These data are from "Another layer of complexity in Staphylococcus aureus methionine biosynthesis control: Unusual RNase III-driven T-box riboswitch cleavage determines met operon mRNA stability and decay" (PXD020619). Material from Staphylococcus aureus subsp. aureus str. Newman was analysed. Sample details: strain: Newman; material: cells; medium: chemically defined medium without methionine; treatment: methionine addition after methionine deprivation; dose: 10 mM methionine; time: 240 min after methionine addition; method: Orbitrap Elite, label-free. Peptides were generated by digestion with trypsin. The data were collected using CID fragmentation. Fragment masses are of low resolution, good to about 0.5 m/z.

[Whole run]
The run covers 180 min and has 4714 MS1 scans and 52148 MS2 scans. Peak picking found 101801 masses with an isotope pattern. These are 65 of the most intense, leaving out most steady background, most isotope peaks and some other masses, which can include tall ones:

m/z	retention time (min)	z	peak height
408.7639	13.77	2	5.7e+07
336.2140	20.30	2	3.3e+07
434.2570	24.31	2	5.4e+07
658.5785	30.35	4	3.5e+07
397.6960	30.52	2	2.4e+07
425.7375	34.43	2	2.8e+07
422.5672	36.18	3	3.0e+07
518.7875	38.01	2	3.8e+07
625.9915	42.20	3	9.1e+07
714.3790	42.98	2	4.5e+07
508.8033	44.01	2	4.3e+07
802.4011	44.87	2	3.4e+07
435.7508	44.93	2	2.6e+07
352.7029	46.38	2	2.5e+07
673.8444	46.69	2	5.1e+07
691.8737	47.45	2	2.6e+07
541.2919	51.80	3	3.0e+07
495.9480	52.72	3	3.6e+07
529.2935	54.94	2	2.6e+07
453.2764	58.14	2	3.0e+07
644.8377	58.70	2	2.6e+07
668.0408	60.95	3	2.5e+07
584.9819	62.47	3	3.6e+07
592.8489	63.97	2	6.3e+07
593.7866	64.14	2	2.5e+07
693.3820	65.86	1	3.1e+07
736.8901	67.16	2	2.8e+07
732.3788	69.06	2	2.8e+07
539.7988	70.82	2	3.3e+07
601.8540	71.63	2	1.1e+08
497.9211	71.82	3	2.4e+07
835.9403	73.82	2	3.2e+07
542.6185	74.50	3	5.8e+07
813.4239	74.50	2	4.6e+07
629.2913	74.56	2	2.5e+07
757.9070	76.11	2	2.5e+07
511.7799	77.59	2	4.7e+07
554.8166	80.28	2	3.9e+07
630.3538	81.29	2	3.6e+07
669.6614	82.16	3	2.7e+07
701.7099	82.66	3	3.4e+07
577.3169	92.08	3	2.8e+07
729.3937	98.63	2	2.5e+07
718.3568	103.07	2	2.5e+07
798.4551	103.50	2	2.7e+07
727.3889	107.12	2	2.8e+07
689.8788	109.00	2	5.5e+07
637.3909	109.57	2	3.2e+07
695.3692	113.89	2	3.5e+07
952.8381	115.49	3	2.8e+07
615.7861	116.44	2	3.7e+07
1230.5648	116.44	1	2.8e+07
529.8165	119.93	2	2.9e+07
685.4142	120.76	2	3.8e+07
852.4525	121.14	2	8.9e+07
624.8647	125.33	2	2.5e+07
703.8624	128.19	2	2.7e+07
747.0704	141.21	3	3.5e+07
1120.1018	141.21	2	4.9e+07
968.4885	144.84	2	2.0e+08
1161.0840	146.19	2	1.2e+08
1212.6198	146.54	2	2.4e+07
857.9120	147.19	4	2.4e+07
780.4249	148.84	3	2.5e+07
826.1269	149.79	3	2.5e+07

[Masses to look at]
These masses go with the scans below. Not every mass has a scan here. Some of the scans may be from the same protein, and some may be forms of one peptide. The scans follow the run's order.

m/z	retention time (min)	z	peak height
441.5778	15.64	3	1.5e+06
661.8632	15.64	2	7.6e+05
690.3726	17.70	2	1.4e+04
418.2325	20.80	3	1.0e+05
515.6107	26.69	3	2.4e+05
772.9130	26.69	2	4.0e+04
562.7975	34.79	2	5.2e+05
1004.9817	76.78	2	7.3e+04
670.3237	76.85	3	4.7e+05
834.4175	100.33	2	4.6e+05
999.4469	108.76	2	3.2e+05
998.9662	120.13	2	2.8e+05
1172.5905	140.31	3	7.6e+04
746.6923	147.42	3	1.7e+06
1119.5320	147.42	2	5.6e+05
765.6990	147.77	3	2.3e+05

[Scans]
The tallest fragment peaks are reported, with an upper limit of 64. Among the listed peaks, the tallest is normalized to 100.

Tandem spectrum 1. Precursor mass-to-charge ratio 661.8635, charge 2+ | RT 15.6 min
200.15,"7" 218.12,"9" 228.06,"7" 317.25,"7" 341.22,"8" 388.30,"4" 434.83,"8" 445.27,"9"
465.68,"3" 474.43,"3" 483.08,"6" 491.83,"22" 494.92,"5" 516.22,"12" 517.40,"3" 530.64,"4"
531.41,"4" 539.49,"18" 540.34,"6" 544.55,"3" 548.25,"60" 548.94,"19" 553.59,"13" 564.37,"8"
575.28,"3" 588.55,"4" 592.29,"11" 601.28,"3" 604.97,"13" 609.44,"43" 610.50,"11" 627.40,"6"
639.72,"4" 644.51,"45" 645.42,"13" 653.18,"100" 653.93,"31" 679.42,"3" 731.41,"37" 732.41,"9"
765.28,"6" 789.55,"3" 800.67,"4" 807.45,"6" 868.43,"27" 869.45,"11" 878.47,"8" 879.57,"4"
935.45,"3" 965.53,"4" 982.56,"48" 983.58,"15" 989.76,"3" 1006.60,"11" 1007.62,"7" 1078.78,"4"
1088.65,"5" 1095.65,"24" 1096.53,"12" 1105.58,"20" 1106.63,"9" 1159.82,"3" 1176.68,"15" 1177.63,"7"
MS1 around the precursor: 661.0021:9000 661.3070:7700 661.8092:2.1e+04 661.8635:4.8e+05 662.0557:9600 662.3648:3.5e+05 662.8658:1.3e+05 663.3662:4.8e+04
Possible peptides:
1. NIINHSQAGAVAK (0.99)
Peaks accounted for:
218.12: y2
317.25: y3
388.30: y4
445.27: y5
516.22: y6
644.51: y7
731.41: y8
868.43: y9
434.83: y9++
982.56: y10
491.83: y10++
1095.65: y11
548.25: y11++
604.97: y12++
228.06: b2
341.22: b3
592.29: b5
679.42: b6
807.45: b7
878.47: b8
935.45: b9
1006.60: b10
1105.58: b11
553.59: b11++
1176.68: b12
627.40: y7-NH3
965.53: y10-NH3
539.49: y11-H2O++
575.28: b5-NH3
789.55: b7-H2O
1088.65: b11-NH3
564.37: a5
653.18: precursor-H2O++
517.40: y6 isotope
645.42: y7 isotope
732.41: y8 isotope
869.45: y9 isotope
879.57: b8 isotope
983.58: y10 isotope
1007.62: b10 isotope
1096.53: y11 isotope
1106.63: b11 isotope
1177.63: b12 isotope

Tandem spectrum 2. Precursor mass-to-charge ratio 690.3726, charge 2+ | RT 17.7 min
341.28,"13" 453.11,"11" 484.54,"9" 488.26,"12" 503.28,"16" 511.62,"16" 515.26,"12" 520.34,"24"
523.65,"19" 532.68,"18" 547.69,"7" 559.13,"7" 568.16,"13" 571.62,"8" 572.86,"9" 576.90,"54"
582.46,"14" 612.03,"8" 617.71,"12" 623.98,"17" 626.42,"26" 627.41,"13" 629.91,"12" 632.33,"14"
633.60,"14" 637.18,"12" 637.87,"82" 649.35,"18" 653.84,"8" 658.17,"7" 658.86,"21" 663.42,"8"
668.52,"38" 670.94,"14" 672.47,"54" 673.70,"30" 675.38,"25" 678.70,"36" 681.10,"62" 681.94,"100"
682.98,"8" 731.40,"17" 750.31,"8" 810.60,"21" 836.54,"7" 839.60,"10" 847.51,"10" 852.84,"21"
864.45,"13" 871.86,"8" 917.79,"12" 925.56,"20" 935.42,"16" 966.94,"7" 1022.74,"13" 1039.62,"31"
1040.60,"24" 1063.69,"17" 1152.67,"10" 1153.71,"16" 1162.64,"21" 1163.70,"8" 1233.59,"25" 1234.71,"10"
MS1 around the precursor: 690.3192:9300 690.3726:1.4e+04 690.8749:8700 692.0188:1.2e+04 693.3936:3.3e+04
Relative to scan 1, this peptide measures about 57.02 Da heavier. Recurring here: that scan's b3 and y8. Moved by the same mass: scan 1's b5 to 649.35, b7 to 864.45, b8 to 935.42, b10 to 1063.69, b11 to 1162.64.
Possible peptides:
1. NIINH(+57.02)SQAGAVAK (0.90)
Peaks accounted for:
731.40: y8
925.56: y9
1039.62: y10
520.34: y10++
1152.67: y11
576.90: y11++
633.60: y12++
341.28: b3
649.35: b5
864.45: b7
935.42: b8
1063.69: b10
1162.64: b11
1233.59: b12
632.33: b5-NH3
847.51: b7-NH3
836.54: a7
681.10: precursor-H2O++
1040.60: y10 isotope
1163.70: b11 isotope
1234.71: b12 isotope

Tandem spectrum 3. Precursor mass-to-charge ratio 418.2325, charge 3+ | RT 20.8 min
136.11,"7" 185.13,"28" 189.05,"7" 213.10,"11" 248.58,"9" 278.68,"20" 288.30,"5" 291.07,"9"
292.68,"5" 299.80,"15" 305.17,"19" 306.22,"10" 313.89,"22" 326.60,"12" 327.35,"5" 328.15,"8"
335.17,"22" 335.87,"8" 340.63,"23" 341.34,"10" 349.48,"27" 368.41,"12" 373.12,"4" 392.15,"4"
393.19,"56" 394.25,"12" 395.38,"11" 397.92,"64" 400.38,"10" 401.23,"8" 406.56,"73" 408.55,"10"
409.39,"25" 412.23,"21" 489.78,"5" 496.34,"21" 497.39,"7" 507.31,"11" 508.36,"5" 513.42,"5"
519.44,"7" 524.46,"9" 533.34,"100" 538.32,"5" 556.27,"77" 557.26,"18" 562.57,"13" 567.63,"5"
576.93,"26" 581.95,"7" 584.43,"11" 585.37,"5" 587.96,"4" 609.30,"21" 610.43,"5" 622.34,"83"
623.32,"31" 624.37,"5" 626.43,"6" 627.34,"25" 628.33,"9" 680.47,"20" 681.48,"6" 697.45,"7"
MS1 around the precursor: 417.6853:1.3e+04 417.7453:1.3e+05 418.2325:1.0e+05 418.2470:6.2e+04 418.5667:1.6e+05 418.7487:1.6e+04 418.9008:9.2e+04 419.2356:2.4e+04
Possible peptides:
1. KRVEIAYSMR (0.99)
Peaks accounted for:
393.19: y3
556.27: y4
278.68: y4++
627.34: y5
513.42: b4
626.43: b5
313.89: b5++
697.45: b6
349.48: b6++
538.32: y4-H2O
496.34: b4-NH3
136.11: Y immonium
394.25: y3 isotope
497.39: b4-NH3 isotope
557.26: y4 isotope
628.33: y5 isotope

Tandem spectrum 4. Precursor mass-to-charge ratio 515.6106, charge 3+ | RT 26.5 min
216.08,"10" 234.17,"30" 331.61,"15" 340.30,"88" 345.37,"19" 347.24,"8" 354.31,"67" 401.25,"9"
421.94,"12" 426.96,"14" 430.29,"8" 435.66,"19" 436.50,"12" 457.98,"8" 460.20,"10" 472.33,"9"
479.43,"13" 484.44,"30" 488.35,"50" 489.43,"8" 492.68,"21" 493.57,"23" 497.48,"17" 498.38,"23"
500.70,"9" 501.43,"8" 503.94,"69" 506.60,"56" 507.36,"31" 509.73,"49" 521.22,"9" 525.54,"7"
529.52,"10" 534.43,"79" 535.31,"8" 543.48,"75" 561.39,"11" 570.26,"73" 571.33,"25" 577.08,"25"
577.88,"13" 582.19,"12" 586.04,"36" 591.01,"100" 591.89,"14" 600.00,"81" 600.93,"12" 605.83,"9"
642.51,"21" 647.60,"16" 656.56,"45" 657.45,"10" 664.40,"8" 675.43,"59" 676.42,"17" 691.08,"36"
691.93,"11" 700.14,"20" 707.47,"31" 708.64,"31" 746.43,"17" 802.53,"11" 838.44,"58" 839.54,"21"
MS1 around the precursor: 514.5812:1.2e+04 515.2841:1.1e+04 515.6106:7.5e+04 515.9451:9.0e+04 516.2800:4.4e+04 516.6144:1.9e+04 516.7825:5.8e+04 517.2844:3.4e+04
Possible peptides:
1. RLANDHYNTLISK (0.99)
Peaks accounted for:
234.17: y2
347.24: y3
460.20: y4
561.39: y5
675.43: y6
838.44: y7
488.35: y8++
570.26: b5
707.47: b6
354.31: b6++
435.66: b7++
492.68: b8++
543.48: b9++
600.00: b10++
656.56: b11++
700.14: b12++
345.37: b6-H2O++
509.73: precursor-H2O+++
571.33: b5 isotope
676.42: y6 isotope
839.54: y7 isotope

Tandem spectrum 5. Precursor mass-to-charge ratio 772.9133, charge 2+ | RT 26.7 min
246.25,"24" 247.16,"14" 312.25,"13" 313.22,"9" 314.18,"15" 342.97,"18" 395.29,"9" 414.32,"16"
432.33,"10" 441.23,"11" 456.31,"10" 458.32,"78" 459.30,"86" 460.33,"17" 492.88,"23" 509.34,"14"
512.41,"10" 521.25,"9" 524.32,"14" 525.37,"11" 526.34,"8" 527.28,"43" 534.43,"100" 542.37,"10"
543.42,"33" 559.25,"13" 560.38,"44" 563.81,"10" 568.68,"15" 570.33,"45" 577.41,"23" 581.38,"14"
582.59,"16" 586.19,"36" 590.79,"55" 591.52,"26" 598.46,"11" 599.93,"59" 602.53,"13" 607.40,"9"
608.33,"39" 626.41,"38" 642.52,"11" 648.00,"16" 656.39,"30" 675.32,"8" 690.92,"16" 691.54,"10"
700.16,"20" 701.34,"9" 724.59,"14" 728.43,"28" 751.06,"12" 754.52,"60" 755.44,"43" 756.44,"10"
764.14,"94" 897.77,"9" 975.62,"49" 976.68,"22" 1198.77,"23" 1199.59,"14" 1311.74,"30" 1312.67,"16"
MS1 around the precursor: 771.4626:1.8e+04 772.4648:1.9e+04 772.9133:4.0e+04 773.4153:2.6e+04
The same neutral mass as scan 4, in a different charge state and at about the same time. Shared peaks include that scan's b5, b10++, b11++, b12++ and y6.
Possible peptides:
1. RLANDHYNTLISK (0.99)
Peaks accounted for:
675.32: y6
975.62: y8
570.33: b5
1198.77: b10
599.93: b10++
1311.74: b11
656.39: b11++
700.16: b12++
542.37: a5
543.42: b9++ or y5-H2O
764.14: precursor-H2O++
976.68: y8 isotope
1199.59: b10 isotope
1312.67: b11 isotope

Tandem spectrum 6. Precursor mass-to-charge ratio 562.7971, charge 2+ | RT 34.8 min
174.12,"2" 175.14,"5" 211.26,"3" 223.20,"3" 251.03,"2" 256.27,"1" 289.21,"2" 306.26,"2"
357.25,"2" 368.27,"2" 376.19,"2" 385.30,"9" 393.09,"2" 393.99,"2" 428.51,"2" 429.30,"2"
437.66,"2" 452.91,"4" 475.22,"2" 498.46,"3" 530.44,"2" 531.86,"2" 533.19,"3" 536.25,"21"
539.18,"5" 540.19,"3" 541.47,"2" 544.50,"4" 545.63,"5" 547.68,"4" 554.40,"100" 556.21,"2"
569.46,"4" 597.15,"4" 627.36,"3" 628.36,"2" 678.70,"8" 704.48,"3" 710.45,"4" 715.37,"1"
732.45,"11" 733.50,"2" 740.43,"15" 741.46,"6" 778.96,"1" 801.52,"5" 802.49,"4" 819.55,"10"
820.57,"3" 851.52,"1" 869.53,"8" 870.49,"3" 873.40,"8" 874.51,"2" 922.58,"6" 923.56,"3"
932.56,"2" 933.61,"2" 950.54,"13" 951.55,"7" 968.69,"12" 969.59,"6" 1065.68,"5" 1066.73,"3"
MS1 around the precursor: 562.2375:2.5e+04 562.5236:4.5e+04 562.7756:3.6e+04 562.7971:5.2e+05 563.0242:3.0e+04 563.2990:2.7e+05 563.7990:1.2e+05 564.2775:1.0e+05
Compared with scan 3, the neutral mass is about 128.10 Da lighter. Shared peaks include scan 3's y5. Shifted by that mass: that scan's b4 to 385.30 (b3 here), b5 to 498.46 (b4 here), b6 to 569.46 (b5 here).
Possible peptides:
1. RVEIAYSMR (0.99)
Peaks accounted for:
175.14: y1
306.26: y2
627.36: y5
740.43: y6
869.53: y7
968.69: y8
256.27: b2
385.30: b3
498.46: b4
569.46: b5
732.45: b6
819.55: b7
950.54: b8
376.19: y3-NH3
851.52: y7-H2O
368.27: b3-NH3
801.52: b7-H2O
932.56: b8-H2O
357.25: a3
704.48: a6
922.58: a8
733.50: b6 isotope
741.46: y6 isotope
820.57: b7 isotope
870.49: y7 isotope
969.59: y8 isotope

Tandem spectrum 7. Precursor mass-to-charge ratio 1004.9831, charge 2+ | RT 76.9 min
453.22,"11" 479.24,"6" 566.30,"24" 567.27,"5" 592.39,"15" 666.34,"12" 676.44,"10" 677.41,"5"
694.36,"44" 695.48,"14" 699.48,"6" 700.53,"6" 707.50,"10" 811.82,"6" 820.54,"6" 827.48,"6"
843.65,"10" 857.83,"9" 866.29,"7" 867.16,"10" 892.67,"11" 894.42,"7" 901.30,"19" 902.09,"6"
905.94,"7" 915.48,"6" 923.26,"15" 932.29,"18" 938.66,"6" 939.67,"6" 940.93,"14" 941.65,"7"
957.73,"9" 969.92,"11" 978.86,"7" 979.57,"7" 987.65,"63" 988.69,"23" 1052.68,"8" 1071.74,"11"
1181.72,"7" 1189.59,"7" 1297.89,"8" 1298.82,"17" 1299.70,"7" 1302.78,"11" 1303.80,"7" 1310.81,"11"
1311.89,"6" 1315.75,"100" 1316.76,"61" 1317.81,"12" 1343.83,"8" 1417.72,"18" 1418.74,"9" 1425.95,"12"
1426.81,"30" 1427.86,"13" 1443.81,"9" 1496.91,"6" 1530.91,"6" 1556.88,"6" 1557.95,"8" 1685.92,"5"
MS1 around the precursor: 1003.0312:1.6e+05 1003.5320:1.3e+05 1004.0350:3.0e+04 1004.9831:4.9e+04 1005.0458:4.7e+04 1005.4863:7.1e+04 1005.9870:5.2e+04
Possible peptides:
1. AHDEIQPFNHLDLNSMK (0.99)
Peaks accounted for:
479.24: y4
592.39: y5
707.50: y6
820.54: y7
957.73: y8
1071.74: y9
1315.75: y11
1443.81: y12
1556.88: y13
1685.92: y14
843.65: y14++
901.30: y15++
453.22: b4
566.30: b5
694.36: b6
938.66: b8
1052.68: b9
1189.59: b10
1302.78: b11
1417.72: b12
1530.91: b13
932.29: b16++
1426.81: y12-NH3
676.44: b6-H2O
666.34: a6
567.27: b5 isotope
695.48: b6 isotope
1303.80: b11 isotope
1316.76: y11 isotope
1418.74: b12 isotope
1427.86: y12-NH3 isotope

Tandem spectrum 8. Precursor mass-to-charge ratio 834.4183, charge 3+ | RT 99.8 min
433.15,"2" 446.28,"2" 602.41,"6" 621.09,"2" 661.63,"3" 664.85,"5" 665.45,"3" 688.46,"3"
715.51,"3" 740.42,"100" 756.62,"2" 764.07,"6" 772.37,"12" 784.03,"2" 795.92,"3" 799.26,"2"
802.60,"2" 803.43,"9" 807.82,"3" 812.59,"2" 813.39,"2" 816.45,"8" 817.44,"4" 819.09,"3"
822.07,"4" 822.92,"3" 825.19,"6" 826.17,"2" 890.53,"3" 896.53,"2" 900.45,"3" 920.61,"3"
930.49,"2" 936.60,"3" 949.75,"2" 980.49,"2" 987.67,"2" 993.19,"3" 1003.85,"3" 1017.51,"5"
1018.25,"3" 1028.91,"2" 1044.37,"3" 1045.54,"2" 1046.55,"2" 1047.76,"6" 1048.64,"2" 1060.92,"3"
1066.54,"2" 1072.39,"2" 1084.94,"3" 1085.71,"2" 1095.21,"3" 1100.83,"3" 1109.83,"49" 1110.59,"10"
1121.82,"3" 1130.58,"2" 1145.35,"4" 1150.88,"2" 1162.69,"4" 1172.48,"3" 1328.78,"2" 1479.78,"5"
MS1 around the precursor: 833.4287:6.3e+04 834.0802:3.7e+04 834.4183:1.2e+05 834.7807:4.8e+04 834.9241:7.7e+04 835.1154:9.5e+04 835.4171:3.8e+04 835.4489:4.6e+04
Possible peptides:
1. NPAPDFSEKGEPGEELDVSLELK at M+1 (0.85)
2. N(+0.98)PAPDFSEKGEPGEELDVSLELK (0.05)
Either deamidation, or the instrument picked a heavier isotope.
Peaks accounted for (first sequence):
688.46: y6
803.43: y7
1328.78: y12
664.85: y12++
822.07: y15++
1060.92: y19++
1109.83: y20++
740.42: y20+++
1145.35: y21++
1172.48: b11

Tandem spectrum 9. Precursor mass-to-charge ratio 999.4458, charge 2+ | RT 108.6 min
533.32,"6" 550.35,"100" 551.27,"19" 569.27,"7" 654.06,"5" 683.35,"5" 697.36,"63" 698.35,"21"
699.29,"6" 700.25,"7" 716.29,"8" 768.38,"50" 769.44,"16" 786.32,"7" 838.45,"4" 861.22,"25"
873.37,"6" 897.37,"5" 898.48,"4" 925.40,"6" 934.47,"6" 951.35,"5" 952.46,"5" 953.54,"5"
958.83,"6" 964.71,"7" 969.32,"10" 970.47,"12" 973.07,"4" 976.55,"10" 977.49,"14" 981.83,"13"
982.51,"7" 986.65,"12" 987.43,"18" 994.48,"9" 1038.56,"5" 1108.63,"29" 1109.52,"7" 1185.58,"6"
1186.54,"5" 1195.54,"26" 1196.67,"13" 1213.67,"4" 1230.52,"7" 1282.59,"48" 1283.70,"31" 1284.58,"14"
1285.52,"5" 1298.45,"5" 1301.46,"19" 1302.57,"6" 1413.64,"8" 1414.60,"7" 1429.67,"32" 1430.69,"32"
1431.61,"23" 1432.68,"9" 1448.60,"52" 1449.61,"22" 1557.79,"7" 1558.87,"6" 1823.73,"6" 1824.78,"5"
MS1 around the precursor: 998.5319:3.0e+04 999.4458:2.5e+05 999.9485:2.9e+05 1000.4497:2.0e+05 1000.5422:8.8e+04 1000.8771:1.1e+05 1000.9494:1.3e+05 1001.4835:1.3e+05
Possible peptides:
1. YNYQFSSNPEAFPFMR (0.99)
Peaks accounted for:
550.35: y4
697.36: y5
768.38: y6
897.37: y7
994.48: y8
1108.63: y9
1195.54: y10
1282.59: y11
1429.67: y12
1557.79: y13
861.22: y14++
569.27: b4
716.29: b5
1230.52: b10
1301.46: b11
1448.60: b12
1823.73: b15
533.32: y4-NH3
977.49: y8-NH3
786.32: b6-NH3
873.37: b7-NH3
987.43: b8-NH3
1430.69: b12-H2O
769.44: y6 isotope
1109.52: y9 isotope
1196.67: y10 isotope
1283.70: y11 isotope
1302.57: b11 isotope
1449.61: b12 isotope
1558.87: y13 isotope
1824.78: b15 isotope

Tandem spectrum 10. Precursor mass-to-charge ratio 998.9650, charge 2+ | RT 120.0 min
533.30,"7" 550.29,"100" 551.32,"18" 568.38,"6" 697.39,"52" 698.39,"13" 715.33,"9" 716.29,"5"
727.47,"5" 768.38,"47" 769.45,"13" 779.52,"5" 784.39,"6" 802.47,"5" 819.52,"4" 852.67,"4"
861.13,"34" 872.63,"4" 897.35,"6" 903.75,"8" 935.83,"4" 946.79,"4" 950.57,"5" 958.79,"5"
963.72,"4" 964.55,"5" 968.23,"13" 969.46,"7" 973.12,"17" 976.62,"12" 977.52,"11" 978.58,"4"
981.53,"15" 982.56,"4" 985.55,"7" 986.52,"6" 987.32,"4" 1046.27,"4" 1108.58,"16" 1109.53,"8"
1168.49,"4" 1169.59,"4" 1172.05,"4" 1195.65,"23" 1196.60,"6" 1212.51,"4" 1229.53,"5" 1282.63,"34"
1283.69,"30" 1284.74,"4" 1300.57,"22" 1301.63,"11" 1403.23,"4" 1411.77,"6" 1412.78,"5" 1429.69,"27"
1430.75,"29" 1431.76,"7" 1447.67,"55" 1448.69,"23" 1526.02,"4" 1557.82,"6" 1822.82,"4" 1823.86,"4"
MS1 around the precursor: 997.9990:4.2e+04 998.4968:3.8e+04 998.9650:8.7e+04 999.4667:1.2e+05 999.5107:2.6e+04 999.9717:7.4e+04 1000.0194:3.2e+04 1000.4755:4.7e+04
Possible peptides:
1. YIYQFSSNPEAFPFMR (0.99)
Peaks accounted for:
550.29: y4
697.39: y5
768.38: y6
897.35: y7
1108.58: y9
1195.65: y10
1282.63: y11
1429.69: y12
1557.82: y13
779.52: y13++
861.13: y14++
568.38: b4
715.33: b5
802.47: b6
1229.53: b10
1300.57: b11
1447.67: b12
1822.82: b15
533.30: y4-NH3
1411.77: y12-H2O
784.39: b6-H2O
985.55: b8-H2O
1212.51: b10-NH3
1430.75: b12-NH3
716.29: b5 isotope
769.45: y6 isotope
1109.53: y9 isotope
1196.60: y10 isotope
1283.69: y11 isotope
1301.63: b11 isotope
1412.78: y12-H2O isotope
1431.76: b12-NH3 isotope
1448.69: b12 isotope
1823.86: b15 isotope

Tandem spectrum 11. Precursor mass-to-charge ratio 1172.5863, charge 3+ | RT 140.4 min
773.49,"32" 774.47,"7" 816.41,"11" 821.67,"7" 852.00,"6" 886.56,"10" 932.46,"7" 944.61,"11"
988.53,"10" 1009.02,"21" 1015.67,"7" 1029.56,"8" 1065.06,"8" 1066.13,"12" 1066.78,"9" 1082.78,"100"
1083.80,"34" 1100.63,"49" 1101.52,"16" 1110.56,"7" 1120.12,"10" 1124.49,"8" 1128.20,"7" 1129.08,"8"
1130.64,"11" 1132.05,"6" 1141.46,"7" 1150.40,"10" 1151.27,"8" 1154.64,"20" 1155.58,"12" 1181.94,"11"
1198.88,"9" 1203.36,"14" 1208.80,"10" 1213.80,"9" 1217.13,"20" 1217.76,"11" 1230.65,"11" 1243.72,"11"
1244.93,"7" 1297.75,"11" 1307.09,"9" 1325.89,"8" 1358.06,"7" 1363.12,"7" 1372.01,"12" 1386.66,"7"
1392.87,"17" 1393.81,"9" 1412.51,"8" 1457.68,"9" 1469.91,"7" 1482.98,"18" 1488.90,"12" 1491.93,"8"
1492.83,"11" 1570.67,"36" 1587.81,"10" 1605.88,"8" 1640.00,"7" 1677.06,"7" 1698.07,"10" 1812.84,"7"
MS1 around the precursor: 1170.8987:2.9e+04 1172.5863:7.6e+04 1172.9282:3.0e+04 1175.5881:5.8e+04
Possible peptides:
1. M(+15.99)DLPESQDNLN(+0.98)LFKEEIGEDVPVIPVSTITR (0.50)
2. M(+15.99)DLPESQDN(+0.98)LNLFKEEIGEDVPVIPVSTITR (0.25)
3. M(+15.99)DLPESQDNLNLFKEEIGEDVPVIPVSTITR at M+1 (0.05)
4. M(+15.99)DLPESQ(+0.98)DNLNLFKEEIGEDVPVIPVSTITR (0.05)
Peaks accounted for (first sequence):
773.49: y7
886.56: y8
1082.78: y10
1181.94: y11
1482.98: y14
1457.68: y26++
1570.67: y28++
932.46: b8
1110.56: b19++
1217.76: b21++
1029.56: b9-NH3
1141.46: b10-H2O
1208.80: b21-H2O++
774.47: y7 isotope
1083.80: y10 isotope

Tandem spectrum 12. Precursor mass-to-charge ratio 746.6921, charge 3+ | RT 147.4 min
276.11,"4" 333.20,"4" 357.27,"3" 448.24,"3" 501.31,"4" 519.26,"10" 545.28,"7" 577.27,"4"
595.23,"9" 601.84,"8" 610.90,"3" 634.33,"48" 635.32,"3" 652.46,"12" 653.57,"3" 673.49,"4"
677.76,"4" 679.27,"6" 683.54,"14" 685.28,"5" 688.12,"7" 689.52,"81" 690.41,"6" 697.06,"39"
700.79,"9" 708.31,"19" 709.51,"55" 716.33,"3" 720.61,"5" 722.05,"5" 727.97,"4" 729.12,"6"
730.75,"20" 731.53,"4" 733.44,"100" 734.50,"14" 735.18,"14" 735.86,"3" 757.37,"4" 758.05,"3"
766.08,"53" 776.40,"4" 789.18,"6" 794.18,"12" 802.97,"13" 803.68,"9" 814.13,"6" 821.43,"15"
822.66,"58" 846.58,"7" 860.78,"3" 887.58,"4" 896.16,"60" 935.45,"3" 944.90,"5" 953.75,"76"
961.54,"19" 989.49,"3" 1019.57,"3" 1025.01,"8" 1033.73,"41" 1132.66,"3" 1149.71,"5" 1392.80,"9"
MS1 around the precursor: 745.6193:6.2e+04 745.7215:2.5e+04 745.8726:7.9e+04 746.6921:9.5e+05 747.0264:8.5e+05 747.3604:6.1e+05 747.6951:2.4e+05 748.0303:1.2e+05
Possible peptides:
1. GDC(+57.02)DFLLNTLKDIVDENEK (0.99)
Peaks accounted for:
276.11: y2
519.26: y4
634.33: y5
733.44: y6
846.58: y7
961.54: y8
545.28: y9++
601.84: y10++
652.46: y11++
709.51: y12++
766.08: y13++
822.66: y14++
896.16: y15++
953.75: y16++
1033.73: y17++
689.52: y17+++
333.20: b3
448.24: b4
595.23: b5
708.31: b6
821.43: b7
935.45: b8
1149.71: b10
1392.80: b12
697.06: b12++
802.97: b14++
501.31: y4-H2O
716.33: y6-NH3
683.54: y17-H2O+++
577.27: b5-H2O
794.18: b14-H2O++
635.32: y5 isotope
734.50: y6 isotope

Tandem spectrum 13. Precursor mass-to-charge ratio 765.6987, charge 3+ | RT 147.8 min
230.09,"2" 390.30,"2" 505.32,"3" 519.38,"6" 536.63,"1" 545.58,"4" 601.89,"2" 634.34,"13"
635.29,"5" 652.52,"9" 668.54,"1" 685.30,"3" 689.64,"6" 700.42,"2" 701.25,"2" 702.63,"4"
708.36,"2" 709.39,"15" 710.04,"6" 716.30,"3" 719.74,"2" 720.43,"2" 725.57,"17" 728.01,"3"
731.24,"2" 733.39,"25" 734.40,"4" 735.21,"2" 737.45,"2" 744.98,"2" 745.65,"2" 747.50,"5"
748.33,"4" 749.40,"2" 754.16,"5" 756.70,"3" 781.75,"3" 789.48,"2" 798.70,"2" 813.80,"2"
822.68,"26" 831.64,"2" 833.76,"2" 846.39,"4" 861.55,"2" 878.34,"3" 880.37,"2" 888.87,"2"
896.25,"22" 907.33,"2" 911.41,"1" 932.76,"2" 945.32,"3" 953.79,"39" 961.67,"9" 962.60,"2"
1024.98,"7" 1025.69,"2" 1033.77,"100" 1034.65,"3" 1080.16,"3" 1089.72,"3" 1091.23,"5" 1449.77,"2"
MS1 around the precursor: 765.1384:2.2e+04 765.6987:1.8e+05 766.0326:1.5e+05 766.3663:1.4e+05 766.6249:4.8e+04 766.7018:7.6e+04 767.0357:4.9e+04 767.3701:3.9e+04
Compared with scan 12, this peptide measures about 57.02 Da heavier. The peaks in common include scan 12's y7, y8, y9++, y11++, y12++, y15++, y17++ and y17+++. Moved by the same mass, divided by the ion's charge: scan 12's b4 to 505.32, b7 to 878.34, b12 to 1449.77, b12++ to 725.57.
Possible peptides:
1. (+57.02)-GDC(+57.02)DFLLNTLKDIVDENEK (0.70)
2. GD(+57.02)C(+57.02)DFLLNTLKDIVDENEK (0.15)
The peaks do not settle the modification site.
Peaks accounted for (first sequence):
519.38: y4
634.34: y5
733.39: y6
846.39: y7
961.67: y8
1089.72: y9
545.58: y9++
652.52: y11++
709.39: y12++
896.25: y15++
1033.77: y17++
689.64: y17+++
1091.23: y18++
230.09: b2
505.32: b4
878.34: b7
1449.77: b12
725.57: b12++
700.42: y12-H2O++
822.68: y14++ or b14-H2O++
953.79: y16++ or b16++
635.29: y5 isotope
734.40: y6 isotope
962.60: y8 isotope

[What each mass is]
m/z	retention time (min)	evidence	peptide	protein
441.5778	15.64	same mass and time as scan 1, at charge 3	NIINHSQAGAVAK	Uncharacterized protein (A0A0H3K7G2)
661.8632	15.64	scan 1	NIINHSQAGAVAK	Uncharacterized protein (A0A0H3K7G2)
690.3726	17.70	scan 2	NIINH(+57.02)SQAGAVAK	Uncharacterized protein (A0A0H3K7G2)
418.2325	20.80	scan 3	KRVEIAYSMR	Uncharacterized protein (A0A0H3K7G2)
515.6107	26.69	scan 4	RLANDHYNTLISK	Uncharacterized protein (A0A0H3K7G2)
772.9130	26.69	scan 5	RLANDHYNTLISK	Uncharacterized protein (A0A0H3K7G2)
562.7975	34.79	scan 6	RVEIAYSMR	Uncharacterized protein (A0A0H3K7G2)
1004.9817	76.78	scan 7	AHDEIQPFNHLDLNSMK	Uncharacterized protein (A0A0H3K7G2)
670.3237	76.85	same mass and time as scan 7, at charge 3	AHDEIQPFNHLDLNSMK	Uncharacterized protein (A0A0H3K7G2)
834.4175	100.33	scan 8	NPAPDFSEKGEPGEELDVSLELK at M+1	obg
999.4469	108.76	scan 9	YNYQFSSNPEAFPFMR	a variant or close relative of Uncharacterized protein (A0A0H3K7G2)
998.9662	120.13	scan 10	YIYQFSSNPEAFPFMR	Uncharacterized protein (A0A0H3K7G2)
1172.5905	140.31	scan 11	M(+15.99)DLPESQDNLN(+0.98)LFKEEIGEDVPVIPVSTITR (only a guess)	obg, if the peptide is right
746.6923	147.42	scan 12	GDC(+57.02)DFLLNTLKDIVDENEK	a variant or close relative of Uncharacterized protein (A0A0H3K7G2)
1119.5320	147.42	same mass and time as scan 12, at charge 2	GDC(+57.02)DFLLNTLKDIVDENEK	a variant or close relative of Uncharacterized protein (A0A0H3K7G2)
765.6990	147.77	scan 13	(+57.02)-GDC(+57.02)DFLLNTLKDIVDENEK (uncertain)	a variant or close relative of Uncharacterized protein (A0A0H3K7G2), if the peptide is right

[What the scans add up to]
- Scans 1, 2, 3, 4, 5, 6, 7, 9, 10 and 12: 8 peptides of Uncharacterized protein (NWMN_0993, A0A0H3K7G2) or of its close relatives. Scan 13 may belong here too.